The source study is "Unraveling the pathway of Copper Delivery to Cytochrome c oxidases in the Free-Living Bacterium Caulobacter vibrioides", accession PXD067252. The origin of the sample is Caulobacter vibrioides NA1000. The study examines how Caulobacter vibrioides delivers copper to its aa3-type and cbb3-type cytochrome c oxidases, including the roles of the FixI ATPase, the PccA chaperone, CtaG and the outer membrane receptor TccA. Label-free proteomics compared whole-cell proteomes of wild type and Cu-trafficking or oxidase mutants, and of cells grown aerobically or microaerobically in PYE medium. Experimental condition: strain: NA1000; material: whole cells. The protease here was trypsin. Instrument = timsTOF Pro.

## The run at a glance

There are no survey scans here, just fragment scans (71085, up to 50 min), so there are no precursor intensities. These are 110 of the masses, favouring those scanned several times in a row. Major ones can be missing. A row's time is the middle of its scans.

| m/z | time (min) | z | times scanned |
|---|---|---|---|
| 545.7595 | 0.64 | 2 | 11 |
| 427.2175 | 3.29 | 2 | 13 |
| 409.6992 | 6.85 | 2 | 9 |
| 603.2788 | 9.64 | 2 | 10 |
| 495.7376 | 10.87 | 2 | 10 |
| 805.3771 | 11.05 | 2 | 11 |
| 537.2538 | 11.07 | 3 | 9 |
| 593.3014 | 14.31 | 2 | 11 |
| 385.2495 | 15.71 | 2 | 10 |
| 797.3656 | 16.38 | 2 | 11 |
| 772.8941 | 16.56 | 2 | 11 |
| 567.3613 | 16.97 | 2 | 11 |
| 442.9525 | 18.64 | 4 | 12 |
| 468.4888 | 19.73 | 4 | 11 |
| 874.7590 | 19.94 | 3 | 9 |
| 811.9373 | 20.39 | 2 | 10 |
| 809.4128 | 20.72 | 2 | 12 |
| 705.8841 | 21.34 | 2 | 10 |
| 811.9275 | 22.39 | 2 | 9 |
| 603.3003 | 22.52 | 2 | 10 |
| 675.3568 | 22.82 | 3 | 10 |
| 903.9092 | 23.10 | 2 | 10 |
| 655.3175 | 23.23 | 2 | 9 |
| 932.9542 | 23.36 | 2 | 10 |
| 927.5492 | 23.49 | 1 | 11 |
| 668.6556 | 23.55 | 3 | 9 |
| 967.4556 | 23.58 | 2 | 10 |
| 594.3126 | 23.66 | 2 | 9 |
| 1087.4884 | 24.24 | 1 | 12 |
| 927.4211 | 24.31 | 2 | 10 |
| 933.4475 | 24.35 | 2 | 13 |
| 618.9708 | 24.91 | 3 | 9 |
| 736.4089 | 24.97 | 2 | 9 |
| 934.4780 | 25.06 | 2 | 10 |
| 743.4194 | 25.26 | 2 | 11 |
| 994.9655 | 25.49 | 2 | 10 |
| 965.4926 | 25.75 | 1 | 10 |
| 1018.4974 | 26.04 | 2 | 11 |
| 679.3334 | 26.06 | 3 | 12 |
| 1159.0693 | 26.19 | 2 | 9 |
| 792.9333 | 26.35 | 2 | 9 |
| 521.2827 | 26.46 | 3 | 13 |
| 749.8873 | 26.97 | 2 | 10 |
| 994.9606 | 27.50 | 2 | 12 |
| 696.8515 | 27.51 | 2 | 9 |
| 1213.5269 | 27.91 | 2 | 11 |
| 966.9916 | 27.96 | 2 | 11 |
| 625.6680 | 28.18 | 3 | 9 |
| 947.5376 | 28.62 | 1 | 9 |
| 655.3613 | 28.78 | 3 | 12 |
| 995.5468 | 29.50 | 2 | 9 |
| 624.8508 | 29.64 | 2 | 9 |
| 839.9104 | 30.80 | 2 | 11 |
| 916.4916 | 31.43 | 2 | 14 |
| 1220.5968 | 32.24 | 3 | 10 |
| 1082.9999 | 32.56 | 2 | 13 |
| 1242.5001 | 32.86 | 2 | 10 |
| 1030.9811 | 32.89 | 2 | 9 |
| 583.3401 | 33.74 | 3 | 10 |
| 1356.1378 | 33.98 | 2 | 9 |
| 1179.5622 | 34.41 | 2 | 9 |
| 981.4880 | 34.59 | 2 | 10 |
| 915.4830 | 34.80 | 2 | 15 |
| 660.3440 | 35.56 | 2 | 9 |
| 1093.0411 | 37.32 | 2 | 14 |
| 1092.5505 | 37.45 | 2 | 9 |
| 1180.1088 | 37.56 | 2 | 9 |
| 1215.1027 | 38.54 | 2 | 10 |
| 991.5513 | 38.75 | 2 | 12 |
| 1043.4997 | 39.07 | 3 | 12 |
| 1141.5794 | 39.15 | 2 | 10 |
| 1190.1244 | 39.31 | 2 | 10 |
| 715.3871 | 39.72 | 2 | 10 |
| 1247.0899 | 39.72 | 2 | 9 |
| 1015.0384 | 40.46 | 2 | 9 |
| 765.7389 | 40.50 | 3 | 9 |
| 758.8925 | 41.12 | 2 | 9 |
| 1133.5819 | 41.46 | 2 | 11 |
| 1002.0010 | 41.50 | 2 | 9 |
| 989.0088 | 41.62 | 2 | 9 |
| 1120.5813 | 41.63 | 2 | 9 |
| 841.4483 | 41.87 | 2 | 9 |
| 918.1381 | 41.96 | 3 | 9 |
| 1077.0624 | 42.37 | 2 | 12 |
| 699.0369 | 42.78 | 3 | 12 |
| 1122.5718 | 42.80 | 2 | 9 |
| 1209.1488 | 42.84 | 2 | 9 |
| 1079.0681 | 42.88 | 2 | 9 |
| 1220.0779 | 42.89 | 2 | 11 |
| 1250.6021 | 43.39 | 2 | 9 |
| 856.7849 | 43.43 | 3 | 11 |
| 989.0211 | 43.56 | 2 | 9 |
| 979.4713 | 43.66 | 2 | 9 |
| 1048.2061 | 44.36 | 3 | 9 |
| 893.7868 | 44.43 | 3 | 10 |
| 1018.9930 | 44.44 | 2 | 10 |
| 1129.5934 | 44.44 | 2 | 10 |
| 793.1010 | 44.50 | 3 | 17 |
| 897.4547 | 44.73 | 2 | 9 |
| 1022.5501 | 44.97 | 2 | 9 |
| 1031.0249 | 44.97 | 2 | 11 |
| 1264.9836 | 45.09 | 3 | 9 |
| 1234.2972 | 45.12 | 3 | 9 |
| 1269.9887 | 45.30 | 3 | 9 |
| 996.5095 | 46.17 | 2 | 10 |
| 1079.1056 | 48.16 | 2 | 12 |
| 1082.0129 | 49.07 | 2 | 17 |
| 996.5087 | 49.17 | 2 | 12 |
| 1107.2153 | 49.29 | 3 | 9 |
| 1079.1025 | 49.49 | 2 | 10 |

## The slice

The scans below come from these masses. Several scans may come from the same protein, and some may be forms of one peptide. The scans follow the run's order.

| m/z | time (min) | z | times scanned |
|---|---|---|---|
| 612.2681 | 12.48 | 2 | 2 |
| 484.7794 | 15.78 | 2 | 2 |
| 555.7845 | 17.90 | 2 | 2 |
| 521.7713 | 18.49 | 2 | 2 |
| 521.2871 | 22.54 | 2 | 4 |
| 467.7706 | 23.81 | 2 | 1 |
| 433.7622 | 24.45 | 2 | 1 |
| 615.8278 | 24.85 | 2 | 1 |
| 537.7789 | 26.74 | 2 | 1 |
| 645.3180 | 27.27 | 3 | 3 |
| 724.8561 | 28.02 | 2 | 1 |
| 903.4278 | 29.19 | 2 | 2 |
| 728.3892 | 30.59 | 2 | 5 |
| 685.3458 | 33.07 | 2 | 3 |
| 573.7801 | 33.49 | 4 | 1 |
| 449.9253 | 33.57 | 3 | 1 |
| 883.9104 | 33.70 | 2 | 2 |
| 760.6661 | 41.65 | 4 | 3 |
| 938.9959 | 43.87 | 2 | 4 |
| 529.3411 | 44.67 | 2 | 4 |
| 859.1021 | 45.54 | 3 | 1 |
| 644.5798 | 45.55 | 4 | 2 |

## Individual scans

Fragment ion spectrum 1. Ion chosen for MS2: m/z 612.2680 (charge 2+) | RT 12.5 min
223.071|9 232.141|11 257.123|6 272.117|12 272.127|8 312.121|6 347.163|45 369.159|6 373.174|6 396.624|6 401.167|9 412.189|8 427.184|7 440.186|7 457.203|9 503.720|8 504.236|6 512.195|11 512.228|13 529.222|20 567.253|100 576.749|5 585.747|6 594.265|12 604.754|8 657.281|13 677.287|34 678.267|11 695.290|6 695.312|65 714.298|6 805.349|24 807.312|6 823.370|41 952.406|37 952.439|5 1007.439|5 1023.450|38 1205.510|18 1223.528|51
Putative peptide: AEAEQQGYN[Deamidated]GR (98%)
Fragment matches:
y2	232.141
int(QQ)	257.123
b3	272.127
y3	347.163
a4	373.174
b4	401.167
y7²⁺	412.189
int(AEQQ)	457.203
y9-NH3²⁺	503.720
b5-NH3	512.195
y9²⁺	512.228
b5	529.222
y5	567.253
y10²⁺	576.749
b6	657.281
y6	695.312
b7	714.298
y7	823.370
y8	952.406
y9	1023.450
precursor	1223.528

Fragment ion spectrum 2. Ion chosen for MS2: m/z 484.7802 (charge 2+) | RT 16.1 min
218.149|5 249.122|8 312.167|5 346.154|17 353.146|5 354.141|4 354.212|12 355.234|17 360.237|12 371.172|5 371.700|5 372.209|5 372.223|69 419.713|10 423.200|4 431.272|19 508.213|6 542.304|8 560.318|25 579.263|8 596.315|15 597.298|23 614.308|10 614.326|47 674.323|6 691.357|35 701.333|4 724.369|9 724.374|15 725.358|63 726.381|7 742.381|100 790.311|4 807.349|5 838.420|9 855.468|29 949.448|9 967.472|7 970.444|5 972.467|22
Putative peptide: LLQQNPGAK (99%)
Fragment matches:
y2	218.149
y4-H2O	354.212
b3	355.234
y7²⁺	371.700
y4	372.223
y6-NH3	597.298
y6	614.326
y7-NH3	725.358
y7	742.381
y8	855.468

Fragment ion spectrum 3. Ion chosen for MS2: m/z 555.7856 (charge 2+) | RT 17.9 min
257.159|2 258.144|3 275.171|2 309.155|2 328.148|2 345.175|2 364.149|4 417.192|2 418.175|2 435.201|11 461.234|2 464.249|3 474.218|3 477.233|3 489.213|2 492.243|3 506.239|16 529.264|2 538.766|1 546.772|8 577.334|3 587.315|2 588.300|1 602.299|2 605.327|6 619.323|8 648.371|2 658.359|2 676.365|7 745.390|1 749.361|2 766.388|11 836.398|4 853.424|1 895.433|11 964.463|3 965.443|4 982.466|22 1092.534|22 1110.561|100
Putative peptide: KSEFLAC[Carbamidomethyl]QK (99%)
Fragment matches:
y2-H2O	257.159
y2-NH3	258.144
y2	275.171
b3-NH3	328.148
b3	345.175
int(SEF)	364.149
y3-H2O	417.192
y3-NH3	418.175
y3	435.201
a4	464.249
b8-NH3²⁺	474.218
int(SEFL)	477.233
y4-NH3	489.213
b4	492.243
y4	506.239
precursor-H2O²⁺	546.772
a5	577.334
b5-H2O	587.315
b5-NH3	588.300
y5-NH3	602.299
b5	605.327
y5	619.323
a6	648.371
b6-H2O	658.359
b6	676.365
y6-NH3	749.361
y6	766.388
b7	836.398
y7	895.433
b8	964.463
y8-NH3	965.443
y8	982.466
precursor	1110.561

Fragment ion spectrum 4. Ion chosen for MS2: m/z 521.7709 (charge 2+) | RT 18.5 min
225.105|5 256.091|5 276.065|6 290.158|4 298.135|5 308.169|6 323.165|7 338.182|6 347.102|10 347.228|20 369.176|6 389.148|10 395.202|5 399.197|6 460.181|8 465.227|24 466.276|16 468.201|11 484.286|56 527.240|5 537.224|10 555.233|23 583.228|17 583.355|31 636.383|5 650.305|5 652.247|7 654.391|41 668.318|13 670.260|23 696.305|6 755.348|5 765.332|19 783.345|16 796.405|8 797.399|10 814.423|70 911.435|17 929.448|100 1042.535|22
Putative peptide: IDC[Carbamidomethyl]AVHSLK (99%)
Fragment matches:
int(DC[Carbamidomethyl])	276.065
int(AVH)	308.169
int(HSL)	338.182
int(DC[Carbamidomethyl]A)	347.102
y3	347.228
b3	389.148
int(AVHS)	395.202
y7-NH3²⁺	399.197
b4	460.181
y8²⁺	465.227
y4-H2O	466.276
int(C[Carbamidomethyl]AVH)	468.201
y4	484.286
y5	583.355
y6-H2O	636.383
y6	654.391
a6	668.318
b6	696.305
a7	755.348
b7-H2O	765.332
b7	783.345
y7-H2O	796.405
y7-NH3	797.399
y7	814.423
y8-H2O	911.435
y8	929.448
precursor	1042.535

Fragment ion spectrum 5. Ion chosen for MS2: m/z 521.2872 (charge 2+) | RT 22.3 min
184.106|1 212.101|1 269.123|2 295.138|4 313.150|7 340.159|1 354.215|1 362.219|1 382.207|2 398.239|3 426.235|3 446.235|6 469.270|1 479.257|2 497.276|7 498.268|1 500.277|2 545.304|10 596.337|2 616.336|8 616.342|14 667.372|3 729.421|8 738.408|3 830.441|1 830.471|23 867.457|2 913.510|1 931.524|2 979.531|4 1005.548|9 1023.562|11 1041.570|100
Putative peptide: QT[Dehydrated]TIAVAAER (85%)
Fragment matches:
a2	184.106
b2	212.101
b3-H2O	295.138
b3	313.150
a4	398.239
b4	426.235
y4	446.235
b5-H2O	479.257
b5	497.276
y5	545.304
b6	596.337
y6	616.342
b7	667.372
y7	729.421
b8	738.408
y8	830.471
b9	867.457
y9	913.510
precursor	1041.570

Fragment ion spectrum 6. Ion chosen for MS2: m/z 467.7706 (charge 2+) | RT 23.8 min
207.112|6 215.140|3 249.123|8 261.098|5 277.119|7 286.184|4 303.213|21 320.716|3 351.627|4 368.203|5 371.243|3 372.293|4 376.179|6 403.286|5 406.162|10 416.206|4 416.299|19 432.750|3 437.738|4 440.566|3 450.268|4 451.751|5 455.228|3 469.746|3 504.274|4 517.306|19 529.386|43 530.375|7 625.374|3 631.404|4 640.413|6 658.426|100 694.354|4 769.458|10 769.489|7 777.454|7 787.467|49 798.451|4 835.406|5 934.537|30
Putative peptide: FEELIRK (99%)
Fragment matches:
a2	249.123
b2	277.119
y2	303.213
b3	406.162
y3	416.299
y4	529.386
y5-H2O	640.413
y5	658.426
y6-H2O	769.458
y6	787.467
precursor	934.537

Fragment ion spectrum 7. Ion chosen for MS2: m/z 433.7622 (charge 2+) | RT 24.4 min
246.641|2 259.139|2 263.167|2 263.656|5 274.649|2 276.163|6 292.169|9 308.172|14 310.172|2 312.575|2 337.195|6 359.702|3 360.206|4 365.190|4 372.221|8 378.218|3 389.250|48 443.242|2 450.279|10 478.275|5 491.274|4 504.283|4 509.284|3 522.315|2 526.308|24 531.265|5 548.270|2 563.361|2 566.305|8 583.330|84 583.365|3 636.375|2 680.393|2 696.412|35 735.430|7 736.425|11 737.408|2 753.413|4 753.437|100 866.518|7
Putative peptide: LGLGHLTR (99%)
Fragment matches:
y2-NH3	259.139
y4²⁺	263.656
y2	276.163
y5²⁺	292.169
int(LGH)	308.172
int(GLGH)	365.190
y3-NH3	372.221
y3	389.250
a5	450.279
b5	478.275
y4-NH3	509.284
y4	526.308
y5-NH3	566.305
y5	583.330
y6	696.412
y7-H2O	735.430
y7	753.437
precursor	866.518

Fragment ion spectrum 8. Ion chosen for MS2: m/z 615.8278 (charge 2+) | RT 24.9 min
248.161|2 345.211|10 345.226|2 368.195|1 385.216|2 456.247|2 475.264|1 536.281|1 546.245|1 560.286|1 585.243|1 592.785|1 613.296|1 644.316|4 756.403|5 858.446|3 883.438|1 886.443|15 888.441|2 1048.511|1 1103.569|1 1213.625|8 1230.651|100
Putative peptide: RLDC[Carbamidomethyl]VLEPTK (90%)
Fragment matches:
y2	248.161
y3	345.211
b3-NH3	368.195
b3	385.216
y4-H2O	456.247
b5	644.316
a7	858.446
b7	886.443
precursor	1230.651

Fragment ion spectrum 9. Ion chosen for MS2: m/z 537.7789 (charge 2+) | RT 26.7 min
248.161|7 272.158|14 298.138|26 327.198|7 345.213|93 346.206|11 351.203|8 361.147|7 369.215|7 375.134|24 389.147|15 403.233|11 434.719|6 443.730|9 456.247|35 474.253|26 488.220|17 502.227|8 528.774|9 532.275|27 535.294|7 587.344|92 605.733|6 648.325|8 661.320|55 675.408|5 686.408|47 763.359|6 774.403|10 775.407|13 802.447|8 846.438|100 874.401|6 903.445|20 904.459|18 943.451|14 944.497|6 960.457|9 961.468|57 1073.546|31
Compared with scan 8, the neutral mass is about 156.10 Da lighter. The peaks in common include that scan's y2 and y3. Shifted by that mass: scan 8's b5 to 488.220 (b4 here).
Putative peptide: LDC[Carbamidomethyl]VLEPTK (99%)
Fragment matches:
y2	248.161
y3-H2O	327.198
y3	345.213
int(DC[Carbamidomethyl]V)	375.134
b3	389.147
y4-H2O	456.247
y4	474.253
b4	488.220
precursor-H2O²⁺	528.774
y5	587.344
y6	686.408
y7	846.438
y8-H2O	943.451
y8	961.468
Likely co-fragmented peptide: LGELEEVER [z=2] - y3 403.233, y4 532.275, y5 661.320, y6 774.403, y7 903.445, y8 960.457

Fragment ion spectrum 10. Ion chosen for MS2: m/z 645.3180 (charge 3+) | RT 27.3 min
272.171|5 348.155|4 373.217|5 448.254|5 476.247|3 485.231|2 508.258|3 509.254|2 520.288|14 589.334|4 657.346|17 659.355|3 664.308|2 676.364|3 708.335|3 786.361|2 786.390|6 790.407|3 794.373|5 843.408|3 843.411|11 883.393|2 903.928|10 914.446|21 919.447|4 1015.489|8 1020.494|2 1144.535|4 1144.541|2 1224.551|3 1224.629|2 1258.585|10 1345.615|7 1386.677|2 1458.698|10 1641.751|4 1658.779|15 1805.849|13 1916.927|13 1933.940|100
Putative peptide: KFAELSNETAGEHFTPR (99%)
Fragment matches:
y2	272.171
int(FAE)	348.155
y3	373.217
a4	448.254
b4	476.247
y9²⁺	508.258
y4	520.288
b5	589.334
y5	657.346
y12-H2O²⁺	664.308
b6	676.364
y6	786.390
b7	790.407
y14²⁺	794.373
y7	843.411
y8	914.446
b8	919.447
y9	1015.489
b9	1020.494
y10	1144.541
y11	1258.585
y12	1345.615
y13	1458.698
y15-NH3	1641.751
y15	1658.779
y16	1805.849
precursor	1933.940

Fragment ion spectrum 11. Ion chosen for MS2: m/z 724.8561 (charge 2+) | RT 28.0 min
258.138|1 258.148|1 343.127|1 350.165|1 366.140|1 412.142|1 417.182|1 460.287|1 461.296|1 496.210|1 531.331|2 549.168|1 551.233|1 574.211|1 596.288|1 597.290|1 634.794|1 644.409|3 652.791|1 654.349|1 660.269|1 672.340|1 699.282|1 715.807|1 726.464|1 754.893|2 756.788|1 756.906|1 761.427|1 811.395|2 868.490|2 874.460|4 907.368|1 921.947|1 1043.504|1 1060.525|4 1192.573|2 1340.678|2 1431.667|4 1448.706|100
Putative peptide: KEMGEDDIAAITR (90%)
Fragment matches:
b2	258.148
y4	460.287
y5	531.331
y11²⁺	596.288
y6	644.409
y8	874.460
y10-NH3	1043.504
y10	1060.525
precursor	1448.706

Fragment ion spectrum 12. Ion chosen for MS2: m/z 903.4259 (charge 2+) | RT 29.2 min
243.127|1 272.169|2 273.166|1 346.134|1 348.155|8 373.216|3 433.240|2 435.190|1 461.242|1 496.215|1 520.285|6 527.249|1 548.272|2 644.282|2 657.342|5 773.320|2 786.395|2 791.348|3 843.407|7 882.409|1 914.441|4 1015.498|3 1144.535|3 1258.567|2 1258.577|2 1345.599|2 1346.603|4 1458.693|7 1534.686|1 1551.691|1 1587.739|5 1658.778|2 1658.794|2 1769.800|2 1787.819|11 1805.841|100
Against scan 10, this peptide measures about 128.09 Da lighter. Recurring here: that scan's y7, y8, y9, y10, y11, y12, y13 and y15. Moved by the same mass: scan 10's b4 to 348.155 (b3 here), b5 to 461.242 (b4 here), b6 to 548.272 (b5 here), b8 to 791.348 (b7 here).
Putative peptide: FAELSNETAGEHFTPR (99%)
Fragment matches:
y2	272.169
b3	348.155
y3	373.216
a4	433.240
b4	461.242
y4	520.285
b5	548.272
y5	657.342
y6	786.395
b7	791.348
y7	843.407
y8	914.441
y9	1015.498
y10	1144.535
y11	1258.577
y12	1345.599
y13	1458.693
b14	1534.686
y14	1587.739
y15	1658.778
precursor	1805.841

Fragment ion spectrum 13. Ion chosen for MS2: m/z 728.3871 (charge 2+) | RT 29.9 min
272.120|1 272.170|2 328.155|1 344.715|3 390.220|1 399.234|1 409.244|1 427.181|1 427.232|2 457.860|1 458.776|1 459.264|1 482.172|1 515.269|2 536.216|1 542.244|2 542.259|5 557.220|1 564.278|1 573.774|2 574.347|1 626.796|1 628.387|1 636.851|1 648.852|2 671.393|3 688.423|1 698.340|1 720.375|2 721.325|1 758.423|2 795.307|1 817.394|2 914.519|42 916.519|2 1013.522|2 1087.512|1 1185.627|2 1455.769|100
Putative peptide: AAQGVDPEPFLRR (90%)
Fragment matches:
a5	399.234
y6²⁺	409.244
b5	427.232
y8²⁺	515.269
b6	542.259
y4-NH3	574.347
y5-NH3	671.393
y5	688.423
y7	914.519
y10	1185.627
precursor	1455.769

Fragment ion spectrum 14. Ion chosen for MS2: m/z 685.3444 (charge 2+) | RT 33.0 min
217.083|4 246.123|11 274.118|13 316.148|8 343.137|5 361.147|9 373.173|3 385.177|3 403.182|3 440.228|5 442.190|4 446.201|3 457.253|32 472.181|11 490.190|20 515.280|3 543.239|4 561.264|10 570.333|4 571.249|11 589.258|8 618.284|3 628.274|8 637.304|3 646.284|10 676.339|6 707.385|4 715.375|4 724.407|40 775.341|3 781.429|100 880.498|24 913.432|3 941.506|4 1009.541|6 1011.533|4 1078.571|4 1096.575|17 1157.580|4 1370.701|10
Putative peptide: SWSEVGPGLPNAR (99%)
Fragment matches:
int(SE)	217.083
a2	246.123
b2	274.118
int(SEV)	316.148
b3-H2O	343.137
b3	361.147
int(SEVG)	373.173
y4-NH3	440.228
y4	457.253
b4-H2O	472.181
b4	490.190
a5	561.264
y5	570.333
b5-H2O	571.249
b5	589.258
a6	618.284
b6-H2O	628.274
b6	646.284
precursor-H2O²⁺	676.339
y7-NH3	707.385
y7	724.407
y8	781.429
y9	880.498
b9	913.432
y10	1009.541
y11-H2O	1078.571
y11	1096.575

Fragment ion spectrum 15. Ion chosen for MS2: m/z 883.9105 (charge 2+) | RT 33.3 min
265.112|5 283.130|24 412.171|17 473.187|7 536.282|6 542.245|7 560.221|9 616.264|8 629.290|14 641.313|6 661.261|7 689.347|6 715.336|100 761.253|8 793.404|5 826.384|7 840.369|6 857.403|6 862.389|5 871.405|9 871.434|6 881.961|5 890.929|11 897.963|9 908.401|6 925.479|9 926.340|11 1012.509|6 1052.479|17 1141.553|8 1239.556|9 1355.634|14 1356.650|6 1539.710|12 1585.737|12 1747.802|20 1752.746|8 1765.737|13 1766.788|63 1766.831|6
Putative peptide: RDTENVPLSEDVETY (99%)
Fragment matches:
y2	283.130
y3	412.171
int(EDVE)	473.187
int(PLSED)	542.245
b5	616.264
int(PLSEDV)	641.313
b6	715.336
b8	925.479
b9	1012.509
y9	1052.479
b10	1141.553
b11-NH3	1239.556
b12	1355.634
b14	1585.737

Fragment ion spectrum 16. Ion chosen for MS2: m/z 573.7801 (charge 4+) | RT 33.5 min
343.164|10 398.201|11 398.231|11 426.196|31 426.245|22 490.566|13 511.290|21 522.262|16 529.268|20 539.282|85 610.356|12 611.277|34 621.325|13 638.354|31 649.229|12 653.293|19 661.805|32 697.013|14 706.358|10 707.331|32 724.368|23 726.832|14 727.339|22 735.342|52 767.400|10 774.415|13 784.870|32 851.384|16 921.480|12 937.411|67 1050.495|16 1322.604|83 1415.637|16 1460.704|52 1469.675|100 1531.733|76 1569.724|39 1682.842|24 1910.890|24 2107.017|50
Putative peptide: GQPVDNIVFGNTLSDDGHHAAK (90%)
Fragment matches:
int(PVDN)	426.196
y4	426.245
y14³⁺	490.566
int(PVDNI)	539.282
b6	611.277
int(PVDNIV)	638.354
y13-NH3²⁺	653.293
y13²⁺	661.805
b7-H2O	706.358
b7-NH3	707.331
b7	724.368
y14-NH3²⁺	726.832
y14-NH3²⁺+i	727.339
y7	735.342
y15²⁺	784.870
y9	937.411
y10	1050.495
y13	1322.604
y14	1469.675
y18	1910.890
y20	2107.017

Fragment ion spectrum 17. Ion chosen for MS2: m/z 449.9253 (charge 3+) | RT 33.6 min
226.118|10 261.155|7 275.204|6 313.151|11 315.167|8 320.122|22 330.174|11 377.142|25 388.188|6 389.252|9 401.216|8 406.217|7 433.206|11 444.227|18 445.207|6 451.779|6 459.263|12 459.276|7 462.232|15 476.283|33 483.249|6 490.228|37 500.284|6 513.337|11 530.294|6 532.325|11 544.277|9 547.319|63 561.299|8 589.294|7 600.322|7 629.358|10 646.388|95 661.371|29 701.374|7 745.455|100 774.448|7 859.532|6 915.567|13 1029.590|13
Putative peptide: IGFDGIVVASNKK (99%)
Fragment matches:
y2	275.204
int(GFD)	320.122
int(SNK)	330.174
int(GFDG)	377.142
y3	389.252
int(ASNK)	401.216
b4	433.206
y4-NH3	459.263
a5	462.232
y4	476.283
b5	490.228
y5-NH3	530.294
y5	547.319
y6-NH3	629.358
y6	646.388
y7	745.455
y9	915.567

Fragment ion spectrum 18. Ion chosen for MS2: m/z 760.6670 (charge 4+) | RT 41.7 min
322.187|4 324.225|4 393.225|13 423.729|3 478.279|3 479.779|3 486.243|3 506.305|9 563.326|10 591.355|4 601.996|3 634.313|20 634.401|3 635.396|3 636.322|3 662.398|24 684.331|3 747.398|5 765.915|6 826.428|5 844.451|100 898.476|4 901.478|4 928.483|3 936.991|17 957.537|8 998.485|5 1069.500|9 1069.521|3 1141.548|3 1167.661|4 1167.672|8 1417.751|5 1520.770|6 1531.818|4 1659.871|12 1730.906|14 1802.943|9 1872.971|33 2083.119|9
Putative peptide: IAHALGVPAGASKDEIEAAAPLIPIVTSGDR (99%)
Fragment matches:
b3	322.187
b4	393.225
b11²⁺	479.779
b5	506.305
b6	563.326
y6	634.313
a7	634.401
b7	662.398
y7	747.398
b16²⁺	765.915
y8	844.451
b19²⁺	901.478
b20-NH3²⁺	928.483
b20²⁺	936.991
y9	957.537
y11	1167.672
b15	1417.751
b17	1659.871
b18	1730.906
b20	1872.971
b22	2083.119

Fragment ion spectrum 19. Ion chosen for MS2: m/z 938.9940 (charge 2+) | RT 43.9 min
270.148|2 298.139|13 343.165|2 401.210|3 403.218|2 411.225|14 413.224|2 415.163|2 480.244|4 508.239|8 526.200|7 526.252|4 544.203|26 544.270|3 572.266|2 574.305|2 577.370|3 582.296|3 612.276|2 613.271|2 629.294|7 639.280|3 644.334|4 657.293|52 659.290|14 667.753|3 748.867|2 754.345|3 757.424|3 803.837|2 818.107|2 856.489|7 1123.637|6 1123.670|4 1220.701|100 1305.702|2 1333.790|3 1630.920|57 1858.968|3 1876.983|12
Putative peptide: DMPAELPPGLVLAATPER (99%)
Fragment matches:
int(PAE)	298.139
y3	401.210
int(PAEL)	411.225
b4	415.163
b5-H2O	526.200
b5	544.203
int(PPGLVL)	577.370
a6	629.294
b6-H2O	639.280
y6	644.334
b6	657.293
b7	754.345
y7	757.424
y8	856.489
y11	1123.637
y12	1220.701
y13	1333.790
y16	1630.920
precursor	1876.983

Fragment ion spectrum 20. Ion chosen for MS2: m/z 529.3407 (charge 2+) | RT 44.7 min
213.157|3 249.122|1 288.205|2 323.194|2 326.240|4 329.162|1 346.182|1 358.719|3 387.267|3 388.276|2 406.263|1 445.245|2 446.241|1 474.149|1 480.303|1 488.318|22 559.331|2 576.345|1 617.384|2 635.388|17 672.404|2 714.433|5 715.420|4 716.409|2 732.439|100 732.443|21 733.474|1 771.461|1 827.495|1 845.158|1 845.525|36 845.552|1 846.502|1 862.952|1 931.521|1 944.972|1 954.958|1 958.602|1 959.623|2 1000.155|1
Putative peptide: VILPFTVLR (99%)
Fragment matches:
b2	213.157
int(FT)	249.122
y2	288.205
b3	326.240
y3	387.267
int(PFTV)	445.245
y4	488.318
y5-H2O	617.384
y5	635.388
y6-H2O	714.433
y6-NH3	715.420
y6	732.439
y7	845.525
y8	958.602

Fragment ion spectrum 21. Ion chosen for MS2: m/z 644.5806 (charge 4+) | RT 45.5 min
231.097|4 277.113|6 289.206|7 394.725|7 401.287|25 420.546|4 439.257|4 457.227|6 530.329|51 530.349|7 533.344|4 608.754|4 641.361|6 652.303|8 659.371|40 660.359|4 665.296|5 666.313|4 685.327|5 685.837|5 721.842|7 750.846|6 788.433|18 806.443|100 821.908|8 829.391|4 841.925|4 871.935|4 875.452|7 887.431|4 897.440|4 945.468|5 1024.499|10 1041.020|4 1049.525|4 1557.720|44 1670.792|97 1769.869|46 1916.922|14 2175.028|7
Putative peptide: IDLHPEAVDNHQMGLVFEELIR (90%)
Fragment matches:
y6-H2O²⁺	394.725
y3	401.287
b12³⁺	457.227
y4	530.329
y5-H2O	641.361
y5	659.371
b12²⁺	685.327
b13²⁺	750.846
y6-H2O	788.433
y6	806.443
y14-H2O²⁺	841.925
b8	875.452
b14	1557.720
b15	1670.792
b16	1769.869
b17	1916.922
b19	2175.028

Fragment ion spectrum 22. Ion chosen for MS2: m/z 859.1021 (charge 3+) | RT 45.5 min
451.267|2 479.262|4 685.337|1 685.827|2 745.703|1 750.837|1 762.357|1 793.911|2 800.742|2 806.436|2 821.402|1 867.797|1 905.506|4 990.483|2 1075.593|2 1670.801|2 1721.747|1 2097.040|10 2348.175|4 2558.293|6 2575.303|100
The same neutral mass as scan 21, at another charge and at about the same time. The peaks in common include that scan's b12²⁺, b13²⁺, b15 and y6.
Putative peptide: IDLHPEAVDNHQMGLVFEELIR (90%)
Fragment matches:
a4	451.267
b4	479.262
b12²⁺	685.337
b13²⁺	750.837
y6	806.436
y21³⁺	821.402
y7	905.506
b9	990.483
b15	1670.801
y18	2097.040
precursor	2575.303

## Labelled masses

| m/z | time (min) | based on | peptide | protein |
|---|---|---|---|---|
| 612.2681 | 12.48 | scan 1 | AEAEQQGYN[Deamidated]GR | site-specific DNA-methyltransferase (adenine-specific) (A0A0H3C6A9) |
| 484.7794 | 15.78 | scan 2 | LLQQNPGAK | site-specific DNA-methyltransferase (adenine-specific) (A0A0H3C6A9) |
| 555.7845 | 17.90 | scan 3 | KSEFLAC[Carbamidomethyl]QK | Phosphate-binding protein (A0A0H3C9T4) |
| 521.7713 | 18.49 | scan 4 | IDC[Carbamidomethyl]AVHSLK | hemC |
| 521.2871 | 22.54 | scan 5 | QT[Dehydrated]TIAVAAER | hemC |
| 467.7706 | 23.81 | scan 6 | FEELIRK | site-specific DNA-methyltransferase (adenine-specific) (A0A0H3C6A9) |
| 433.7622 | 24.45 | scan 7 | LGLGHLTR | hemC |
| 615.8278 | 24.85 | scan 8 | RLDC[Carbamidomethyl]VLEPTK | site-specific DNA-methyltransferase (adenine-specific) (A0A0H3C6A9) |
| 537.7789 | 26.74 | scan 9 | LDC[Carbamidomethyl]VLEPTK | site-specific DNA-methyltransferase (adenine-specific) (A0A0H3C6A9) |
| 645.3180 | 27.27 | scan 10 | KFAELSNETAGEHFTPR | site-specific DNA-methyltransferase (adenine-specific) (A0A0H3C6A9) |
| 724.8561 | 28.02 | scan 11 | KEMGEDDIAAITR | site-specific DNA-methyltransferase (adenine-specific) (A0A0H3C6A9) |
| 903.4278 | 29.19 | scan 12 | FAELSNETAGEHFTPR | site-specific DNA-methyltransferase (adenine-specific) (A0A0H3C6A9) |
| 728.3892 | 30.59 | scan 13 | AAQGVDPEPFLRR | site-specific DNA-methyltransferase (adenine-specific) (A0A0H3C6A9) |
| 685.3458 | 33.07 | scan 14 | SWSEVGPGLPNAR | Phosphate-binding protein (A0A0H3C9T4) |
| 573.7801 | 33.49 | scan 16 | GQPVDNIVFGNTLSDDGHHAAK | site-specific DNA-methyltransferase (adenine-specific) (A0A0H3C6A9) |
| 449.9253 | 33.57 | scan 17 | IGFDGIVVASNKK | Phosphate-binding protein (A0A0H3C9T4) |
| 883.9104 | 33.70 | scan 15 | RDTENVPLSEDVETY | site-specific DNA-methyltransferase (adenine-specific) (A0A0H3C6A9) |
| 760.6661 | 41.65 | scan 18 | IAHALGVPAGASKDEIEAAAPLIPIVTSGDR | hemC |
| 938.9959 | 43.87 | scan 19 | DMPAELPPGLVLAATPER | hemC |
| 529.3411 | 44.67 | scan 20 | VILPFTVLR | site-specific DNA-methyltransferase (adenine-specific) (A0A0H3C6A9) |
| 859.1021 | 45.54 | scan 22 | IDLHPEAVDNHQMGLVFEELIR | site-specific DNA-methyltransferase (adenine-specific) (A0A0H3C6A9) |
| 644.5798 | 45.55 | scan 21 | IDLHPEAVDNHQMGLVFEELIR | site-specific DNA-methyltransferase (adenine-specific) (A0A0H3C6A9) |

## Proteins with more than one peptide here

- Scans 1, 2, 6, 8, 9, 10, 11, 12, 13, 15, 16, 20, 21 and 22: 13 peptides of site-specific DNA-methyltransferase (adenine-specific) (CCNA_00656, A0A0H3C6A9). These scans cover residues 29-47, 58-70, 141-179, 224-232, 256-277, 300-310, 430-442 and 534-548 of its 611 residues.
- Scans 3, 14 and 17: 3 peptides of Phosphate-binding protein (CCNA_01583, A0A0H3C9T4). These scans cover residues 89-97, 108-120 and 152-164 of its 346 residues.
- Scans 4, 5, 7, 18 and 19: 5 peptides of Porphobilinogen deaminase (hemC, B8GXG1). These scans cover residues 28-58, 86-112, 188-195 and 233-242 of its 322 residues.